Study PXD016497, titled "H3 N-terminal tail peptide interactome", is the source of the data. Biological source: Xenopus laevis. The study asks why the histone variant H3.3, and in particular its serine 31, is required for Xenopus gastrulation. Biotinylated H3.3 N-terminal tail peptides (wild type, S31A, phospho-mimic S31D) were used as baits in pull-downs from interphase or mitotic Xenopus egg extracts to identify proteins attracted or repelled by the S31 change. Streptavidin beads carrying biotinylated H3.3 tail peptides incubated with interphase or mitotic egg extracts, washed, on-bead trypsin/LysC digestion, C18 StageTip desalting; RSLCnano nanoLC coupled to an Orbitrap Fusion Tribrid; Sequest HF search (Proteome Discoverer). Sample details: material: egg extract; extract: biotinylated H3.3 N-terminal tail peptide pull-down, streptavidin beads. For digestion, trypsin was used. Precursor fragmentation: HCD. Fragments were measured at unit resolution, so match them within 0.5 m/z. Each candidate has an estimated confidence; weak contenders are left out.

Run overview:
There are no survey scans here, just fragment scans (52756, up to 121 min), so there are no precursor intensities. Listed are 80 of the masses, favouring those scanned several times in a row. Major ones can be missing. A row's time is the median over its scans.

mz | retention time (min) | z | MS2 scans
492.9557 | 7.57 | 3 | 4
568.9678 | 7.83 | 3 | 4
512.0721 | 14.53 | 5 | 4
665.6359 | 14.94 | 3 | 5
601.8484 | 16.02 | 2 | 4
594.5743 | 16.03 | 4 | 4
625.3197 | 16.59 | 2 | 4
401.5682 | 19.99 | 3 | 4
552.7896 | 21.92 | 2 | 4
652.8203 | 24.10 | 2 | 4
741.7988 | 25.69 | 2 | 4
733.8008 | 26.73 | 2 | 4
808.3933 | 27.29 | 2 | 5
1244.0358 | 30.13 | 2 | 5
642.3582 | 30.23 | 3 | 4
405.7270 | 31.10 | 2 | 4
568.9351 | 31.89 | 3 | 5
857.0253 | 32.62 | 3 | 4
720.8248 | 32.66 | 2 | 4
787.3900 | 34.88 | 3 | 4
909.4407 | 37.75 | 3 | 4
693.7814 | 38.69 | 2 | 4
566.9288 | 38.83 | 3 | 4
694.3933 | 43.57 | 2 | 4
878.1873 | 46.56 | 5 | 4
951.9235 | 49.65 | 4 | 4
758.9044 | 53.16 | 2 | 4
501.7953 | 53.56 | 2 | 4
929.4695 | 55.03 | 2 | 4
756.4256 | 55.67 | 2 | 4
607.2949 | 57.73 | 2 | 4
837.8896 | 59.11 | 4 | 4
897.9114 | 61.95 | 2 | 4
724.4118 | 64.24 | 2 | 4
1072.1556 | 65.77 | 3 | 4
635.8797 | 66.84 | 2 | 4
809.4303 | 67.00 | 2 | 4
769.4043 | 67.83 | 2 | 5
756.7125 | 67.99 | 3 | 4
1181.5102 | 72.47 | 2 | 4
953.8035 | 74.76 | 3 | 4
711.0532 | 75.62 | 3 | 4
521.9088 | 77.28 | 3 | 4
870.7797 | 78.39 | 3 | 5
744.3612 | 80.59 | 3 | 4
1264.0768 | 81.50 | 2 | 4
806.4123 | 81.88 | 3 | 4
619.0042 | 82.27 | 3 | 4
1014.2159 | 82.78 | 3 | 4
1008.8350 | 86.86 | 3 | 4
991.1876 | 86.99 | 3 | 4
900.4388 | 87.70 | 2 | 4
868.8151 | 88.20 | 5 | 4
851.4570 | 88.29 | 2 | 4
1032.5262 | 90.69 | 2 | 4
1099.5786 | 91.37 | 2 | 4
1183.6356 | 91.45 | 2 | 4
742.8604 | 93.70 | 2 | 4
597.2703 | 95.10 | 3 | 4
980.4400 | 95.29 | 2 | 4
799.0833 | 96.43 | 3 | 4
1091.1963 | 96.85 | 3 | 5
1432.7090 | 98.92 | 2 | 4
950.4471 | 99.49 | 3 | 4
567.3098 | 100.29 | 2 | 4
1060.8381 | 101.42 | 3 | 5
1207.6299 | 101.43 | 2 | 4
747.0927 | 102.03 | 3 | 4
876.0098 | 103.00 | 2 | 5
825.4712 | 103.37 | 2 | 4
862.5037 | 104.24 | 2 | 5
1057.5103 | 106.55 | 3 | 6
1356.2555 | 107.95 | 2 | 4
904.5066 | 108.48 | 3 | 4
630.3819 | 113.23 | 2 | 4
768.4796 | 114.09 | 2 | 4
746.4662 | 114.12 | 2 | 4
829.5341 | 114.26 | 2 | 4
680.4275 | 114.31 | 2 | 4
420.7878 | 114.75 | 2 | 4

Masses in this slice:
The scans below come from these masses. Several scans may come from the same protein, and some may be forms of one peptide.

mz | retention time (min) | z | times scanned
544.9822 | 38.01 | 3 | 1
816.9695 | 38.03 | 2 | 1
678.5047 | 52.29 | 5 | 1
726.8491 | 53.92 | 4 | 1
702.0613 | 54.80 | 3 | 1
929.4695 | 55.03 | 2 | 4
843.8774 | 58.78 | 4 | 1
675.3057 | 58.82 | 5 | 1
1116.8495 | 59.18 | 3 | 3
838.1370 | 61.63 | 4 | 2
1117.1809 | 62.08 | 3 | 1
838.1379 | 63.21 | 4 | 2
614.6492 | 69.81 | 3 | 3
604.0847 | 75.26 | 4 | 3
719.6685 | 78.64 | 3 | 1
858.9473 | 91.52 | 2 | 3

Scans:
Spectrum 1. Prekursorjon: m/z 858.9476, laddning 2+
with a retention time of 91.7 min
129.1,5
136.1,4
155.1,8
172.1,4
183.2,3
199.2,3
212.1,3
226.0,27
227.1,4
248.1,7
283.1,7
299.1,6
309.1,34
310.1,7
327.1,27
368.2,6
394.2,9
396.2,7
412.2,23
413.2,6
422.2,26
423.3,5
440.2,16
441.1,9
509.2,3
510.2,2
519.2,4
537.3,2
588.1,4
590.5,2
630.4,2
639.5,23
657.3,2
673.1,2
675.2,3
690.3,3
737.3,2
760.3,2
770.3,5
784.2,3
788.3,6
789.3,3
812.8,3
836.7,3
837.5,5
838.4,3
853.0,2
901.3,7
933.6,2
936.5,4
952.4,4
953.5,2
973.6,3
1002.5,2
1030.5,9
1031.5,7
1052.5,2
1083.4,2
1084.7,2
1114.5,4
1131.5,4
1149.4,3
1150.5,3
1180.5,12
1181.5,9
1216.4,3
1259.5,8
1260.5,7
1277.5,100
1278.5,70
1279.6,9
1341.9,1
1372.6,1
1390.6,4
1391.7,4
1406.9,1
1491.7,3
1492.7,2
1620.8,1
Fragment annotation: y2 +TK at 248.1; y6 at 690.3; y7 +F at 837.5; y8 +D at 952.4; y9 +M at 1083.4; y10 +P at 1180.5; y11 +P at 1277.5; y11++ at 639.5; y12 +L at 1390.6; y13 +T at 1491.7; b2 +PG at 155.1; b3 +A at 226.0; b4 +T at 327.1; b5 +L at 440.2; b6 +P at 537.3; b11 at 1114.5; y1-H2O at 129.1; y11-H2O at 1259.5; b4-H2O at 309.1; b5-H2O at 422.2; b6-H2O at 519.2; a4 at 299.1; a5 at 412.2; a6 at 509.2; b5-H2O isotope at 423.3; y7 isotope at 838.4; y8 isotope at 953.5; y10 isotope at 1181.5; y11 isotope at 1278.5; y12 isotope at 1391.7; y13 isotope at 1492.7
Potential peptides:
#1 PGATLPPMDFSILETK (prob. 0.99)

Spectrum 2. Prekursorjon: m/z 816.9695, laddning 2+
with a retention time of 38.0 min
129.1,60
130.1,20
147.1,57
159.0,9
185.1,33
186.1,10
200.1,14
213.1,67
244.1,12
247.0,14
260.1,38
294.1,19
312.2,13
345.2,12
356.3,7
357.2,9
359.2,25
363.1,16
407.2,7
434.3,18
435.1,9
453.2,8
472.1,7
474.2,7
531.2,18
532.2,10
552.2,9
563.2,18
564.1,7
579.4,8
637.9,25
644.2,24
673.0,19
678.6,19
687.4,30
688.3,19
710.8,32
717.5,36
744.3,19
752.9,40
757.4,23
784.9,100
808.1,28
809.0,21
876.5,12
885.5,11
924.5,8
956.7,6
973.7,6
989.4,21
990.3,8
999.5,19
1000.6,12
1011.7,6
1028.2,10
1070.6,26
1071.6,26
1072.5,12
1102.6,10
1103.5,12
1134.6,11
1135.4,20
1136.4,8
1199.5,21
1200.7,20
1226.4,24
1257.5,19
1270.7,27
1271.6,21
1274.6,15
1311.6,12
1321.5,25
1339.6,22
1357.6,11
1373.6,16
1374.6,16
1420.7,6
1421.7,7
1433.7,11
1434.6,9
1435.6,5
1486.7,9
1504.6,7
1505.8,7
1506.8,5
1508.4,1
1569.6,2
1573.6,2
Fragment annotation: y1 +K at 147.1; y2 +I at 260.1; y3 +V at 359.2; y4 +D at 474.2; y5 +G at 531.2; y6 +L at 644.2; y7 +I at 757.4; y8 +K at 885.5; y9 +N at 999.5; y10 +A at 1070.6; y11 +E at 1199.5; y12 +A at 1270.7; y13 +Y at 1433.7; y13++ at 717.5; y14++ +A at 752.9; b2 +KA at 200.1; b3 +Y at 363.1; b5 +AE at 563.2; b8 +ANK at 876.5; b9 +I at 989.4; b10 +L at 1102.6; b12 +GD at 1274.6; b12++ at 637.9; b13 +V at 1373.6; b13++ at 687.4; b14 +I at 1486.7; y1-H2O at 129.1; b3-H2O at 345.2; b12-NH3 at 1257.5; b4 or y8-H2O++ at 434.3; precursor-H2O++ at 808.1; b5 isotope at 564.1; b9 isotope at 990.3; y9 isotope at 1000.6; y11 isotope at 1200.7; y12 isotope at 1271.6; b13 isotope at 1374.6; y13 isotope at 1434.6
Potential peptides:
#1 KAYAEANKILGDVIK (prob. 0.99)

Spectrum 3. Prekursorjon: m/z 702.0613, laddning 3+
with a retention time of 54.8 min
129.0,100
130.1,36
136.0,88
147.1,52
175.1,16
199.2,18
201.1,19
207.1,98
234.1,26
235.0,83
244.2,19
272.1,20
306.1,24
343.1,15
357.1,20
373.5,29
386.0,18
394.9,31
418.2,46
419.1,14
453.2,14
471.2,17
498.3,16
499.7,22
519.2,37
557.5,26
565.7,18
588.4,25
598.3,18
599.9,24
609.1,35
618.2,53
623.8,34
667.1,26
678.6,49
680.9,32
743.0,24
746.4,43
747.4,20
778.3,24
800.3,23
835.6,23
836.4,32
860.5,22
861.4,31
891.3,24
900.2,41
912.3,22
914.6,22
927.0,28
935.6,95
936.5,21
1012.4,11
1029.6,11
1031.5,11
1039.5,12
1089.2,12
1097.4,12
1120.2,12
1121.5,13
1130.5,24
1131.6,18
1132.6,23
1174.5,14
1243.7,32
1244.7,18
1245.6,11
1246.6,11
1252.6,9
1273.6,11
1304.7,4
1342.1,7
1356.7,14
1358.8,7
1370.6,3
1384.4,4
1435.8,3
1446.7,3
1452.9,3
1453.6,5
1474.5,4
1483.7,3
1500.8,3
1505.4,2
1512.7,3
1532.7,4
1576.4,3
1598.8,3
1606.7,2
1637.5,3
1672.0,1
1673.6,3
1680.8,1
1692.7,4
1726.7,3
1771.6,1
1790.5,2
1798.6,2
Fragment annotation: y1 +K at 147.1; y2 +S at 234.1; y4 +PS at 418.2; y5 +T at 519.2; y6 +V at 618.2; y7 +K at 746.4; y11 at 1130.5; y11++ at 565.7; y12 +L at 1243.7; y13 +I at 1356.7; y13+++ at 453.2; y14++ +K at 743.0; y15 +N at 1598.8; y15++ at 800.3; y17++ +EA at 900.2; y18++ +A at 935.6; b2 +AY at 235.0; b3 +A at 306.1; b8 at 861.4; b10 +LG at 1031.5; b13 +DVI at 1358.8; y1-H2O at 129.0; a2 at 207.1; y19+++ or y13++ at 678.6; imm Y at 136.0; y4 isotope at 419.1; y7 isotope at 747.4; y11 isotope at 1131.6; y12 isotope at 1244.7
Potential peptides:
#1 AYAEANKILGDVIKVTPSSK (prob. 0.99)

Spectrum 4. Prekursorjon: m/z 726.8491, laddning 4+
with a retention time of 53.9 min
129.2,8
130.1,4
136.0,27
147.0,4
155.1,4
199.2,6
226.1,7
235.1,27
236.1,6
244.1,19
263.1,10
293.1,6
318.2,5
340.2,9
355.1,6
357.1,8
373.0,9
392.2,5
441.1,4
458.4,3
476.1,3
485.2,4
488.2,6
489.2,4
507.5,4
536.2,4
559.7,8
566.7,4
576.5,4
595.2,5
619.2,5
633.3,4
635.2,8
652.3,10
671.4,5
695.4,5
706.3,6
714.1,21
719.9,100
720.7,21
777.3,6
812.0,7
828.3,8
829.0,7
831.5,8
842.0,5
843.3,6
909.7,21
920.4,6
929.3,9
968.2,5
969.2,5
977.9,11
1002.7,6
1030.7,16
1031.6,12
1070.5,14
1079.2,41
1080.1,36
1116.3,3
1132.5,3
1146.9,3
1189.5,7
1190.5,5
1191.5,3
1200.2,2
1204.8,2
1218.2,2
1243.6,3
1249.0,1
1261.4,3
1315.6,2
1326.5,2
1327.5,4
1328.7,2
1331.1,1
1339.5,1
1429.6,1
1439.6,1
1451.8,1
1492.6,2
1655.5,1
Fragment annotation: y1 +K at 147.0; y3 +GN at 318.2; y6 +MGL at 619.2; y7 +S at 706.3; y8 +H at 843.3; y11 +FQA at 1189.5; y11++ at 595.2; y12 +H at 1326.5; y14++ +NL at 777.3; y16++ +YT at 909.7; y19++ +GGQ at 1030.7; y20++ +P at 1079.2; y20+++ at 719.9; b2 +VY at 263.1; b3 +E at 392.2; b5 +NE at 635.2; y1-H2O at 129.2; y2-NH3 at 244.1; a2 at 235.1; y20-H2O+++ or y20-NH3+++ at 714.1; y15++ or b7-NH3 at 828.3; imm Y at 136.0; y11 isotope at 1190.5
Potential peptides:
#1 VYENEIPGGQYTNLHFQAHSMGLGNK (prob. 0.99)

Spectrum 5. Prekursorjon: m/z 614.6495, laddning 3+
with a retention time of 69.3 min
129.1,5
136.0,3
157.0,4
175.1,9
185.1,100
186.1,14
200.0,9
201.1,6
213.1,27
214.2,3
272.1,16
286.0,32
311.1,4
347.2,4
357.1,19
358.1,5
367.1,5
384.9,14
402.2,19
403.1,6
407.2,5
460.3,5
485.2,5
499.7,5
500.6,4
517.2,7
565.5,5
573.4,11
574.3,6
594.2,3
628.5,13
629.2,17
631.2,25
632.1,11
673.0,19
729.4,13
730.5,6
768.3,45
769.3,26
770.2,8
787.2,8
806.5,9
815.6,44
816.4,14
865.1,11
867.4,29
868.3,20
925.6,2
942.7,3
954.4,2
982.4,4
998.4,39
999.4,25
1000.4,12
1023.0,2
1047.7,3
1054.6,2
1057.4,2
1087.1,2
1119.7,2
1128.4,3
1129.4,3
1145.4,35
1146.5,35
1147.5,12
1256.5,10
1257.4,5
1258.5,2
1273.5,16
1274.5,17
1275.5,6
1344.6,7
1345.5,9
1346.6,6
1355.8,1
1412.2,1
Fragment annotation: y1 +R at 175.1; y3 +LN at 402.2; y4 +D at 517.2; y5 +N at 631.2; y6 +H at 768.3; y7 +V at 867.4; y8 +M at 998.4; y8++ at 499.7; y9 +F at 1145.4; y9++ at 573.4; y10 +Q at 1273.5; y11 +A at 1344.6; y11++ at 673.0; y12++ +L at 729.4; y13++ +D at 787.2; y14++ +G at 815.6; y15++ +V at 865.1; b2 +IV at 213.1; y1-H2O at 157.0; y2-NH3 at 272.1; y9-NH3 at 1128.4; y10-NH3 at 1256.5; y14-H2O++ at 806.5; b4-H2O at 367.1; b10-NH3 at 1057.4; a2 at 185.1; a4 at 357.1; y3 isotope at 403.1; y5 isotope at 632.1; y6 isotope at 769.3; y7 isotope at 868.3; y8 isotope at 999.4; y10-NH3 isotope at 1257.4
Potential peptides:
#1 IVGDLAQFMVHNDLNR (prob. 0.99)

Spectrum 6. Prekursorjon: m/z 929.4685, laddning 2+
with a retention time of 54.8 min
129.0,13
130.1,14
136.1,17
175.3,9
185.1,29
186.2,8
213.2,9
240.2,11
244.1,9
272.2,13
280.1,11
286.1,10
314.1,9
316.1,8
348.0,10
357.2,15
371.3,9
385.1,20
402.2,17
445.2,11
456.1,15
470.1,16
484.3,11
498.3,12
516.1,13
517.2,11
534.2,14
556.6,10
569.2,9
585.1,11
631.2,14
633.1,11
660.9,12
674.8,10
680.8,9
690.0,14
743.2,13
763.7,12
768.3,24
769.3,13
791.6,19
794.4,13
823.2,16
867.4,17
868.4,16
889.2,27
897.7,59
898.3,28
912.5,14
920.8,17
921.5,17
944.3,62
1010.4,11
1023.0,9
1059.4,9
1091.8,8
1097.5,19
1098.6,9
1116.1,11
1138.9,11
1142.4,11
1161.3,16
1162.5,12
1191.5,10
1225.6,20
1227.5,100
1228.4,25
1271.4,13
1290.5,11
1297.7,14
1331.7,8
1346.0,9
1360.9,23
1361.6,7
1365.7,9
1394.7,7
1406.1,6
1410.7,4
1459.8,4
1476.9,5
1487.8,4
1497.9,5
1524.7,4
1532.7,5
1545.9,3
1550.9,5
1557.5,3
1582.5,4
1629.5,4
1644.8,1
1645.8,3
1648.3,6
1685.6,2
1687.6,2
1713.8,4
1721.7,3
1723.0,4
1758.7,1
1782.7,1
Compared with scan 5, the neutral mass is about 16.00 Da heavier. The peaks in common include scan 5's b2, y3, y4, y5, y6 and y7. Moved by the same mass, divided by the ion's charge: scan 5's y11++ to 680.8, y14++ to 823.2.
Fragment annotation: y3 +LNR at 402.2; y4 +D at 517.2; y5 +N at 631.2; y6 +H at 768.3; y7 +V at 867.4; y11++ at 680.8; y14 +GDL at 1645.8; y14++ at 823.2; b2 +IV at 213.2; b4 +GD at 385.1; b5 +L at 498.3; b6 +A at 569.2; b11 at 1227.5; a2 at 185.1; a4 at 357.2; y6 isotope at 769.3; b11 isotope at 1228.4
Potential peptides:
#1 IVGDLAQFM[Oxidation]VHNDLNR (prob. 0.99)

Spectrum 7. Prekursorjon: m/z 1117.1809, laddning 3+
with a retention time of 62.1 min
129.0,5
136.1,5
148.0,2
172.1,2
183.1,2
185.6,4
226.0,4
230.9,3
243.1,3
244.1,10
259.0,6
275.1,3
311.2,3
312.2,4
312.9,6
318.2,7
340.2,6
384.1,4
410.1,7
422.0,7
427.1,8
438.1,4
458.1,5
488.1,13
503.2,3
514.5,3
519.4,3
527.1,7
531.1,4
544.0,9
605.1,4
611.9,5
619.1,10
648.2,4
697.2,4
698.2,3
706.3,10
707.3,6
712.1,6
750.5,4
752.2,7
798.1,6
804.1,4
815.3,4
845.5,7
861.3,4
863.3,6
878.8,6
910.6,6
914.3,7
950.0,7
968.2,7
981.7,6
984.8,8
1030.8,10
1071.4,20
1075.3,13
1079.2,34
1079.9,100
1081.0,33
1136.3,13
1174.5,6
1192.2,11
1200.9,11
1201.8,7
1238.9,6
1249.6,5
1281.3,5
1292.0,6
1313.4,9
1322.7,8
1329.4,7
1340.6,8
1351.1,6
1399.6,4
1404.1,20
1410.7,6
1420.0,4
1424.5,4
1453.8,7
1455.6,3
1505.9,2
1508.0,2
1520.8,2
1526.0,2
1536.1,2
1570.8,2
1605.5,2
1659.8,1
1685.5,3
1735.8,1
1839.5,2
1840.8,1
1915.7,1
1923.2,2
Fragment annotation: y3 +GNK at 318.2; y5 +GL at 488.1; y6 +M at 619.1; y7 +S at 706.3; y8++ +H at 422.0; y9 +A at 914.3; y19++ at 1030.8; y20++ +P at 1079.9; y21++ +I at 1136.3; y22++ +E at 1200.9; y25++ +YEN at 1404.1; b3 +SGN at 259.0; b6 +ADV at 544.0; b10 at 1079.2; b24++ at 1322.7; y1-H2O at 129.0; y2-NH3 at 244.1; b4-NH3 at 312.9; b6-NH3 at 527.1; b13-NH3 at 1329.4; a3 at 230.9; b11 or y22-NH3++ at 1192.2; imm Y at 136.1
Potential peptides:
#1 SGNADVYENEIPGGQYTN[Deamidated]LHFQAHSMGLGNK (prob. 0.35)
#2 SGNADVYENEIPGGQ[Deamidated]YTNLHFQAHSMGLGNK (prob. 0.30)
#3 SGNADVYENEIPGGQYTNLHFQ[Deamidated]AHSMGLGNK (prob. 0.15)
#4 SGNADVYENEIPGGQYTNLHFQAHSMGLGNK picked at isotope +1 (prob. 0.10)

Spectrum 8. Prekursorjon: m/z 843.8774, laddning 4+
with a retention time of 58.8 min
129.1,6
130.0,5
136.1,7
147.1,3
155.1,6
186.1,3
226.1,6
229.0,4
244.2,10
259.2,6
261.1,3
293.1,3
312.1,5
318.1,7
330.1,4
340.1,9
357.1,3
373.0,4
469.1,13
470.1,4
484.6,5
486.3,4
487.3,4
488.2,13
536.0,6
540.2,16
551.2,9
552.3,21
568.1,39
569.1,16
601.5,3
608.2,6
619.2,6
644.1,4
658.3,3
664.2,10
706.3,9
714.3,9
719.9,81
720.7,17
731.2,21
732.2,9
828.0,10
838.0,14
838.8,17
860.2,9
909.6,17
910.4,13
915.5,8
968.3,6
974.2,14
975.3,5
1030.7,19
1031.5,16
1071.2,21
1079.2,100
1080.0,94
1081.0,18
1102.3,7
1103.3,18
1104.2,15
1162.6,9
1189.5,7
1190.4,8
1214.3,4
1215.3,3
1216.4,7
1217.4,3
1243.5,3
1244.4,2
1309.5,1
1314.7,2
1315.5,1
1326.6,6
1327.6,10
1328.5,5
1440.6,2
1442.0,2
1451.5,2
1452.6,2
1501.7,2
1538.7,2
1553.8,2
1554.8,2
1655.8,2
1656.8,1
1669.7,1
Relative to scan 4, the neutral mass is about 468.11 Da heavier. Recurring here: scan 4's y6, y7, y11, y12, y16++, y19++, y20++ and y20+++. Shifted by that mass: that scan's b2 to 731.2 (b7 here), b3 to 860.2 (b8 here), b5 to 1103.3 (b10 here).
Fragment annotation: y1 +K at 147.1; y2 +N at 261.1; y3 +G at 318.1; y5 +GL at 488.2; y6 +M at 619.2; y7 +S at 706.3; y11 at 1189.5; y12 +H at 1326.6; y15++ +TNL at 828.0; y16++ +Y at 909.6; y19++ +GGQ at 1030.7; y20++ +P at 1079.2; y20+++ at 719.9; b3 +SGN at 259.2; b4 +A at 330.1; b5 +D[Cation:Al] at 469.1; b6 +V at 568.1; b7 +Y at 731.2; b8 +E at 860.2; b9 +N at 974.2; b10 +E at 1103.3; b11 +I at 1216.4; y1-H2O at 129.1; b4-H2O at 312.1; b6-NH3 at 551.2; a6 at 540.2; y15+++ or b10++ at 552.3; imm Y at 136.1; b5 isotope at 470.1; b6 isotope at 569.1; b7 isotope at 732.2; b9 isotope at 975.3; b10 isotope at 1104.2; b11 isotope at 1217.4
Potential peptides:
#1 SGNADVYENEIPGGQYTNLHFQAHSMGLGNK, carrying an aluminium ion in place of three protons (+23.958 Da) at an undetermined site (prob. 0.90)

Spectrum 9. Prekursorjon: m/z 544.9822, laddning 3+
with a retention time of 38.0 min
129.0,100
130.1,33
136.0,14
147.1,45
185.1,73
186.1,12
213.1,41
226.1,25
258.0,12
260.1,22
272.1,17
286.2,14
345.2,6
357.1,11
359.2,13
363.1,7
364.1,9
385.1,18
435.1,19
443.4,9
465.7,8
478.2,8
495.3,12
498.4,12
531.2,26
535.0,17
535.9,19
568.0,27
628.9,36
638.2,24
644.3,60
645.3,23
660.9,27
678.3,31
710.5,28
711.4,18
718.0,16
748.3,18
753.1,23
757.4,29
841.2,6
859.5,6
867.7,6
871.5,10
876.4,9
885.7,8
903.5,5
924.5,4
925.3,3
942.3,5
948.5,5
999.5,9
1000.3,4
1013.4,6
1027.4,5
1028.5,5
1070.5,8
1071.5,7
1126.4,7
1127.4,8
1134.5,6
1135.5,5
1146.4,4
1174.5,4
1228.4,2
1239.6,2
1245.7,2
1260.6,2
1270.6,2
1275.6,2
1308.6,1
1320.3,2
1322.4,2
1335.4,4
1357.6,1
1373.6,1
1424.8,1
The same neutral mass as scan 2, in a different charge state and at about the same time. Shared peaks include that scan's y3, y5, y6, y7, y9, y10, y12 and y14++.
Fragment annotation: y1 +K at 147.1; y2 +I at 260.1; y3 +V at 359.2; y5 +GD at 531.2; y6 +L at 644.3; y7 +I at 757.4; y8++ +K at 443.4; y9 +N at 999.5; y10 +A at 1070.5; y10++ at 535.9; y12 +AE at 1270.6; y14++ +AY at 753.1; b3 +KAY at 363.1; b7 at 748.3; b8 +K at 876.4; b9++ +I at 495.3; b12++ +LGD at 638.2; b13 +V at 1373.6; y1-H2O at 129.0; b3-H2O at 345.2; b12-H2O++ at 628.9; b13-H2O++ at 678.3; imm Y at 136.0; y6 isotope at 645.3; y9 isotope at 1000.3; y10 isotope at 1071.5
Potential peptides:
#1 KAYAEANKILGDVIK (prob. 0.99)

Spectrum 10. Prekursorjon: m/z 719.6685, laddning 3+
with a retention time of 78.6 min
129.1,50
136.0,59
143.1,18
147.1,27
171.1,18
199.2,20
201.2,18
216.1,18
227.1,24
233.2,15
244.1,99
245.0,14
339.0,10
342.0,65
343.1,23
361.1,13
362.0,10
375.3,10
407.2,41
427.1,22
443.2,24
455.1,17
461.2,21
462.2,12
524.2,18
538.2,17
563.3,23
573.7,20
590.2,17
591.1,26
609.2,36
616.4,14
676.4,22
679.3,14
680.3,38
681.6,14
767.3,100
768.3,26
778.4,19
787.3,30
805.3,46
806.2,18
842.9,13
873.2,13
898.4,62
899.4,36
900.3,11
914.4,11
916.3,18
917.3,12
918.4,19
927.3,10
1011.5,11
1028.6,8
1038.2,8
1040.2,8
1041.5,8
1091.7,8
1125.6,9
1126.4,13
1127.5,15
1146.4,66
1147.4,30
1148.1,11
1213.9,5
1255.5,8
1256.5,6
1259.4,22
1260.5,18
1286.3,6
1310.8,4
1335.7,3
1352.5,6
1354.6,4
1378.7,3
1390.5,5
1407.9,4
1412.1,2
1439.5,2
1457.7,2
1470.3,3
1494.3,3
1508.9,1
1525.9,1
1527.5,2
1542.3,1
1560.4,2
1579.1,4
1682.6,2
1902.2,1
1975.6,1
Fragment annotation: no ion series assigned
Potential peptides: no reliable match

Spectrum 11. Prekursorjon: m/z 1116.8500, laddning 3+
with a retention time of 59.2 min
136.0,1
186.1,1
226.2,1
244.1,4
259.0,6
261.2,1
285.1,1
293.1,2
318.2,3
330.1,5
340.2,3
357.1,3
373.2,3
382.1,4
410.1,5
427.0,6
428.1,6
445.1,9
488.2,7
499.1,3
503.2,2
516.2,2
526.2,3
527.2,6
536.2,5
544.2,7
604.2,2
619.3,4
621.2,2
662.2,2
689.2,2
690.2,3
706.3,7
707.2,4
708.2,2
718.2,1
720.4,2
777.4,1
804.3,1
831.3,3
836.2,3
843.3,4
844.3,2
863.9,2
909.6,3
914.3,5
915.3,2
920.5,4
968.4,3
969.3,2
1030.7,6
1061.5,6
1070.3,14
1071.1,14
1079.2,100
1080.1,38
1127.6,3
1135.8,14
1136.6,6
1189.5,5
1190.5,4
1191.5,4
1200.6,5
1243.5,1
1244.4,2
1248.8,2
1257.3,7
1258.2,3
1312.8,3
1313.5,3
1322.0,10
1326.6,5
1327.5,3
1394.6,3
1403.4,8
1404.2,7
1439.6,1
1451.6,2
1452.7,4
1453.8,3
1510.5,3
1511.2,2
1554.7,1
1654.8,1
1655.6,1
Compared with scan 8, the neutral mass is about 23.95 Da lighter. The peaks in common include that scan's b4, y3, y5, y6, y7, y11, y12 and y16++. Shifted by that mass: that scan's b5 to 445.1, b6 to 544.2, b8 to 836.2.
Fragment annotation: y3 +GNK at 318.2; y5 +GL at 488.2; y6 +M at 619.3; y7 +S at 706.3; y8 +H at 843.3; y9 +A at 914.3; y11 +FQ at 1189.5; y12 +H at 1326.6; y15 +TNL at 1654.8; y16++ +Y at 909.6; y21++ at 1135.8; y26++ at 1452.7; b3 +SGN at 259.0; b4 +A at 330.1; b5 +D at 445.1; b6 +V at 544.2; b8 +YE at 836.2; y2-NH3 at 244.1; b5-H2O at 427.0; b5-NH3 at 428.1; b6-H2O at 526.2; b6-NH3 at 527.2; b7-NH3 at 690.2; y20-H2O++ or y20-NH3++ at 1070.3; y20++ or b10 at 1079.2; b24++ or y24++ at 1322.0; y25++ or b14 at 1403.4; imm Y at 136.0; y8 isotope at 844.3; y9 isotope at 915.3; y11 isotope at 1190.5; y12 isotope at 1327.5; y15 isotope at 1655.6
Potential peptides:
#1 SGNADVYENEIPGGQYTNLHFQAHSMGLGNK (prob. 0.98)

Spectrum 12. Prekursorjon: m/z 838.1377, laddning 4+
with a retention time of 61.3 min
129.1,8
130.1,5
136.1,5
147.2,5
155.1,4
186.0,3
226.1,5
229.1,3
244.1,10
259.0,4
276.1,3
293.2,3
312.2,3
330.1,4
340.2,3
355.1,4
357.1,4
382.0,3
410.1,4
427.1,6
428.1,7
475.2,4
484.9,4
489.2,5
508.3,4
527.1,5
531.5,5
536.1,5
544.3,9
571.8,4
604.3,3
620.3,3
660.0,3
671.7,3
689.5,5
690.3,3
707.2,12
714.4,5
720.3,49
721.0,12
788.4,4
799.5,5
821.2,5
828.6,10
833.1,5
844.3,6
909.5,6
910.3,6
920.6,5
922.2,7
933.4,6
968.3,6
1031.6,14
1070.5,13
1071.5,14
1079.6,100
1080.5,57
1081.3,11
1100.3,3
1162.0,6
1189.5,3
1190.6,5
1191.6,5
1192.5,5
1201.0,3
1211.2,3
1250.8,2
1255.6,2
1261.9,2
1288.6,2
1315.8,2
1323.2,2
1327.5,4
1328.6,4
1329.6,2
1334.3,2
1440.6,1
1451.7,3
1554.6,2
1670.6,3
Relative to scan 11, the neutral mass is about 0.99 Da heavier. Shared peaks include scan 11's b3, b4 and b6.
Fragment annotation: y5 at 489.2; y6 +M at 620.3; y8 +HS at 844.3; y11 +FQA at 1190.6; y12 +H at 1327.5; y13 +L at 1440.6; y14 +N at 1554.6; y15++ +T at 828.6; y20++ at 1079.6; y20+++ at 720.3; b3 +SGN at 259.0; b4 +A at 330.1; b6 +DV at 544.3; y1-H2O at 129.1; y2-H2O at 244.1; y20-H2O++ at 1070.5; b5-H2O at 427.1; b5-NH3 at 428.1; b6-NH3 at 527.1; b9-NH3 at 933.4; b13-H2O at 1328.6; b20-H2O++ at 1071.5; y7 or b7 at 707.2; imm Y at 136.1; b13-H2O isotope at 1329.6
Potential peptides:
#1 SGNADVYENEIPGGQYTNLHFQAHSMGLGN[Deamidated]K (prob. 0.95)

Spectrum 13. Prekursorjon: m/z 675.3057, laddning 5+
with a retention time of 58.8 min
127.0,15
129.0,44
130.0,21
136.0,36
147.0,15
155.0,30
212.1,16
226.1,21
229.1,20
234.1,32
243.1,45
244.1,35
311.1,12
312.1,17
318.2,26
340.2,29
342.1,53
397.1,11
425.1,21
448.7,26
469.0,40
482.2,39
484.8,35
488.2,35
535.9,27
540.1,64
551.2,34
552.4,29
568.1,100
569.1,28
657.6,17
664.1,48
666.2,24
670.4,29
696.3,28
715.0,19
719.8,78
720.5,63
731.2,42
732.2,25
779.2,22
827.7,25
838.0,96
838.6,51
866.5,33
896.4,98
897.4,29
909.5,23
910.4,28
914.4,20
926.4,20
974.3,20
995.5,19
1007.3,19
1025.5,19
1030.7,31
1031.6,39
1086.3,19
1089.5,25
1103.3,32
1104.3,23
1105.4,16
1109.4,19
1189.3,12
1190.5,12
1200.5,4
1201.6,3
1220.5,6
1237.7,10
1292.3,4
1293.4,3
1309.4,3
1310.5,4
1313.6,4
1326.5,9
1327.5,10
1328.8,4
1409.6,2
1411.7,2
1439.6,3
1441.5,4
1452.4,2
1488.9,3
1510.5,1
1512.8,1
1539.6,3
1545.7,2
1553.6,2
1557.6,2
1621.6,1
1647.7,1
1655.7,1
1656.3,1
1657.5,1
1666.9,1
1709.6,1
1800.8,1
Fragment annotation: no ion series assigned
Potential peptides: none found

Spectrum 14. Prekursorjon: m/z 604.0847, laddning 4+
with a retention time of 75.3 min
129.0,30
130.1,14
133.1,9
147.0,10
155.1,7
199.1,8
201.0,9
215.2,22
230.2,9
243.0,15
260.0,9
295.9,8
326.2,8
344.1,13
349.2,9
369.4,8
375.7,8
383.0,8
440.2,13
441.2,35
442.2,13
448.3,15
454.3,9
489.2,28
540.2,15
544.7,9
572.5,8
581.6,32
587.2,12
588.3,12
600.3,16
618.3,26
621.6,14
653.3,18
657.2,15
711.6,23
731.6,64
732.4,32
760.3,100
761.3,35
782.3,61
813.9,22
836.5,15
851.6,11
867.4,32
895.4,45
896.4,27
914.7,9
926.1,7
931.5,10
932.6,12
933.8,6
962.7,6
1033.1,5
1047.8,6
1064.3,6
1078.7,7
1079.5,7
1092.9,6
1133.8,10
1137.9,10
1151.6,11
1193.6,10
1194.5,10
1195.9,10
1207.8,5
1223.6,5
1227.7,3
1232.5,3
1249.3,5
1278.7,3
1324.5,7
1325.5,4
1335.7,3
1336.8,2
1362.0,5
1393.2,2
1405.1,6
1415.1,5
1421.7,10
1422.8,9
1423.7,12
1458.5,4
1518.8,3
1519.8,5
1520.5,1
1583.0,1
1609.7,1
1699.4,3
Fragment annotation: y1 +K at 147.0; y2 +L at 260.0; y4 +TK at 489.2; y5 +E at 618.3; y6 +L at 731.6; y8 +SI at 931.5; y9 +F at 1078.7; y10 +D at 1193.6; y11 +M at 1324.5; y12 +P at 1421.7; y12++ at 711.6; y13 +P at 1518.8; y13++ at 760.3; y15++ +TL at 867.4; b8 at 782.3; b9 +L at 895.4; b9++ at 448.3; b13 at 1335.7; y1-H2O at 129.0; y5-H2O at 600.3; a2 at 215.2; a7 or y18+++ at 653.3; y6 isotope at 732.4; b9 isotope at 896.4; y11 isotope at 1325.5; b13 isotope at 1336.8; y12 isotope at 1422.8
Potential peptides:
#1 IEGRPGATLPPMDFSILETKLK (prob. 0.99)

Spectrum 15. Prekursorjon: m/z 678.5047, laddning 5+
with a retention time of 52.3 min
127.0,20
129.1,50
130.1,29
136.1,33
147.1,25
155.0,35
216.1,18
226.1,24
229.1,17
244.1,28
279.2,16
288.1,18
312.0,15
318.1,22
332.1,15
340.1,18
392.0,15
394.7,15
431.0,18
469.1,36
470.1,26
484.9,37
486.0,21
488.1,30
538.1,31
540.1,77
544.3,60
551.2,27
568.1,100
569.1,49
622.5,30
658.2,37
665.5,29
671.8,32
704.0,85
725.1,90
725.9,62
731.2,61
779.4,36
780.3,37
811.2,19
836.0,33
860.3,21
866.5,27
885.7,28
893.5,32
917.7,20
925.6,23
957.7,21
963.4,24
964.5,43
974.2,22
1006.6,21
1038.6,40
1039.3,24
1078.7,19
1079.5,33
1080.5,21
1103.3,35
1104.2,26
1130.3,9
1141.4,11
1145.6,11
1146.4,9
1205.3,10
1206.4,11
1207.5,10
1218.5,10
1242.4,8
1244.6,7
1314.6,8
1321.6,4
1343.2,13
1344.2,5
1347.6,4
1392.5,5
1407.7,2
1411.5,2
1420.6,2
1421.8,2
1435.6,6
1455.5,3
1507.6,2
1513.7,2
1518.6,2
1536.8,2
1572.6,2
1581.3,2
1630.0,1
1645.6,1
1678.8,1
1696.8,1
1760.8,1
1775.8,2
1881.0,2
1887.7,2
Compared with scan 8, the neutral mass is about 16.01 Da heavier. Shared peaks include scan 8's b5, b6, b7, b10, y1 and y3. Shifted by that mass, divided by the ion's charge: that scan's y15++ to 836.0, y16++ to 917.7, y19++ to 1038.6, y20+++ to 725.1.
Fragment annotation: y1 +K at 147.1; y3 +GN at 318.1; y4++ +L at 216.1; y12++ at 671.8; y13 +L at 1455.5; y15++ +TN at 836.0; y16++ +Y at 917.7; y19++ +GGQ at 1038.6; y20+++ +P at 725.1; b5 at 469.1; b6 +V at 568.1; b7 +Y at 731.2; b10 +ENE at 1103.3; y1-H2O at 129.1; y2-NH3 at 244.1; b2-H2O at 127.0; b4-H2O at 312.0; b6-NH3 at 551.2; b8 or b16++ at 860.3; b9 or y26+++ at 974.2; imm Y at 136.1; b6 isotope at 569.1; b10 isotope at 1104.2
Potential peptides:
#1 SGNADVYENEIPGGQYTNLHFQAHSM[Oxidation]GLGNK, carrying an aluminium ion in place of three protons (+23.958 Da) at an undetermined site (prob. 0.85)
#2 other (prob. 0.15)

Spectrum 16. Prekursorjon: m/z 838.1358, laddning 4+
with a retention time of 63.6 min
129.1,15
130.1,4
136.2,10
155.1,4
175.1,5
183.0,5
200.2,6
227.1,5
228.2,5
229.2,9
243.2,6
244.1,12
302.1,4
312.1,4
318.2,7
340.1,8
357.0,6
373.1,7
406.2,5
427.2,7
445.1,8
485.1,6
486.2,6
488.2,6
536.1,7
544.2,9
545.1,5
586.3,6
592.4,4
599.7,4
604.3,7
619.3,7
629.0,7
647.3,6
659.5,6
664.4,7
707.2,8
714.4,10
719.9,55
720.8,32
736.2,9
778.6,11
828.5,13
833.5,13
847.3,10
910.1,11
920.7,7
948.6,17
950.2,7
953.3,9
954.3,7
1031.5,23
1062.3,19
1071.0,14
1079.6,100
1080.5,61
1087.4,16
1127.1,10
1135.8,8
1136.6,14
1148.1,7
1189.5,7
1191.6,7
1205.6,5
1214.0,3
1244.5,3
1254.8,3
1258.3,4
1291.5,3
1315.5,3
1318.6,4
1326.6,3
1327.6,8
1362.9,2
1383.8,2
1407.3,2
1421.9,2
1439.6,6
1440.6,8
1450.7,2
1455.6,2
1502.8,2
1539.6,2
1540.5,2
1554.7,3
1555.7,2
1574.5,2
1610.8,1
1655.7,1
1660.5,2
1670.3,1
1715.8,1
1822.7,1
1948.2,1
Fragment annotation: y3 +GNK at 318.2; y5 +GL at 488.2; y6 +M at 619.3; y11 at 1189.5; y12 +H at 1326.6; y13 +L at 1439.6; y14 +N[Deamidated] at 1554.7; y15 +T at 1655.7; y15++ at 828.5; y16++ +Y at 910.1; y20+++ at 719.9; b5 at 445.1; b6 +V at 544.2; b7 +Y at 707.2; b9 +EN at 950.2; y1-H2O at 129.1; y2-H2O at 243.2; y2-NH3 at 244.1; y21-H2O++ at 1127.1; y22-H2O++ at 1191.6; b4-H2O at 312.1; b5-H2O at 427.2; b10-NH3 at 1062.3; a13 at 1318.6; y20-H2O+++ or y20-NH3+++ at 714.4; y19++ or y28+++ at 1031.5; y20++ or b10 at 1079.6; imm Y at 136.2; y14 isotope at 1555.7
Potential peptides:
#1 SGNADVYENEIPGGQYTN[Deamidated]LHFQAHSMGLGNK (prob. 0.40)
#2 SGNADVYENEIPGGQYTNLHFQ[Deamidated]AHSMGLGNK (prob. 0.40)
#3 other (prob. 0.20)

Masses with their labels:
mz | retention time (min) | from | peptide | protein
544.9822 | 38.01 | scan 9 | KAYAEANKILGDVIK | Pyruvate carboxylase (A0A1L8GCZ4)
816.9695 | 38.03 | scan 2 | KAYAEANKILGDVIK | Pyruvate carboxylase (A0A1L8GCZ4)
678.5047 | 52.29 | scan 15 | SGNADVYENEIPGGQYTNLHFQAHSM[Oxidation]GLGNK with an aluminium ion in place of three protons (+23.958 Da); the site is not settled | Pyruvate carboxylase (A0A1L8GCZ4)
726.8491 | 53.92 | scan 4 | VYENEIPGGQYTNLHFQAHSMGLGNK | Pyruvate carboxylase (A0A1L8GCZ4)
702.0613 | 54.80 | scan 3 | AYAEANKILGDVIKVTPSSK | Pyruvate carboxylase (A0A1L8GCZ4)
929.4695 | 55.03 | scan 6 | IVGDLAQFM[Oxidation]VHNDLNR | Pyruvate carboxylase (A0A1L8GCZ4)
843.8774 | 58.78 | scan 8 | SGNADVYENEIPGGQYTNLHFQAHSMGLGNK + an aluminium ion in place of three protons (+23.958 Da) (site open) | Pyruvate carboxylase (A0A1L8GCZ4)
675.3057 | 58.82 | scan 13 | not assigned | -
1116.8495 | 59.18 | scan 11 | SGNADVYENEIPGGQYTNLHFQAHSMGLGNK | Pyruvate carboxylase (A0A1L8GCZ4)
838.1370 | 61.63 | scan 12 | SGNADVYENEIPGGQYTNLHFQAHSMGLGN[Deamidated]K | Pyruvate carboxylase (A0A1L8GCZ4)
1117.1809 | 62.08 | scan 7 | SGNADVYENEIPGGQYTN[Deamidated]LHFQAHSMGLGNK (modification uncertain) | Pyruvate carboxylase (A0A1L8GCZ4)
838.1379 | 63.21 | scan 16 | SGNADVYENEIPGGQYTN[Deamidated]LHFQAHSMGLGNK (only a guess) | Pyruvate carboxylase (A0A1L8GCZ4), if the peptide is right
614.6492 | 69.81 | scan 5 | IVGDLAQFMVHNDLNR | Pyruvate carboxylase (A0A1L8GCZ4)
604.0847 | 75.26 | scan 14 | IEGRPGATLPPMDFSILETKLK | Pyruvate carboxylase (A0A1L8GCZ4)
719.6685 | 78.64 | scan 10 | not assigned | -
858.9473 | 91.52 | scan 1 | PGATLPPMDFSILETK | Pyruvate carboxylase (A0A1L8GCZ4)

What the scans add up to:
- Scans 1, 2, 3, 4, 5, 6, 7, 8, 9, 11, 12, 14 and 15: 7 peptides of Pyruvate carboxylase (LOC108715122, A0A1L8GCZ4). These scans cover residues 856-886, 892-928 and 974-995 of its 1177 residues. Scan 16 may belong here too.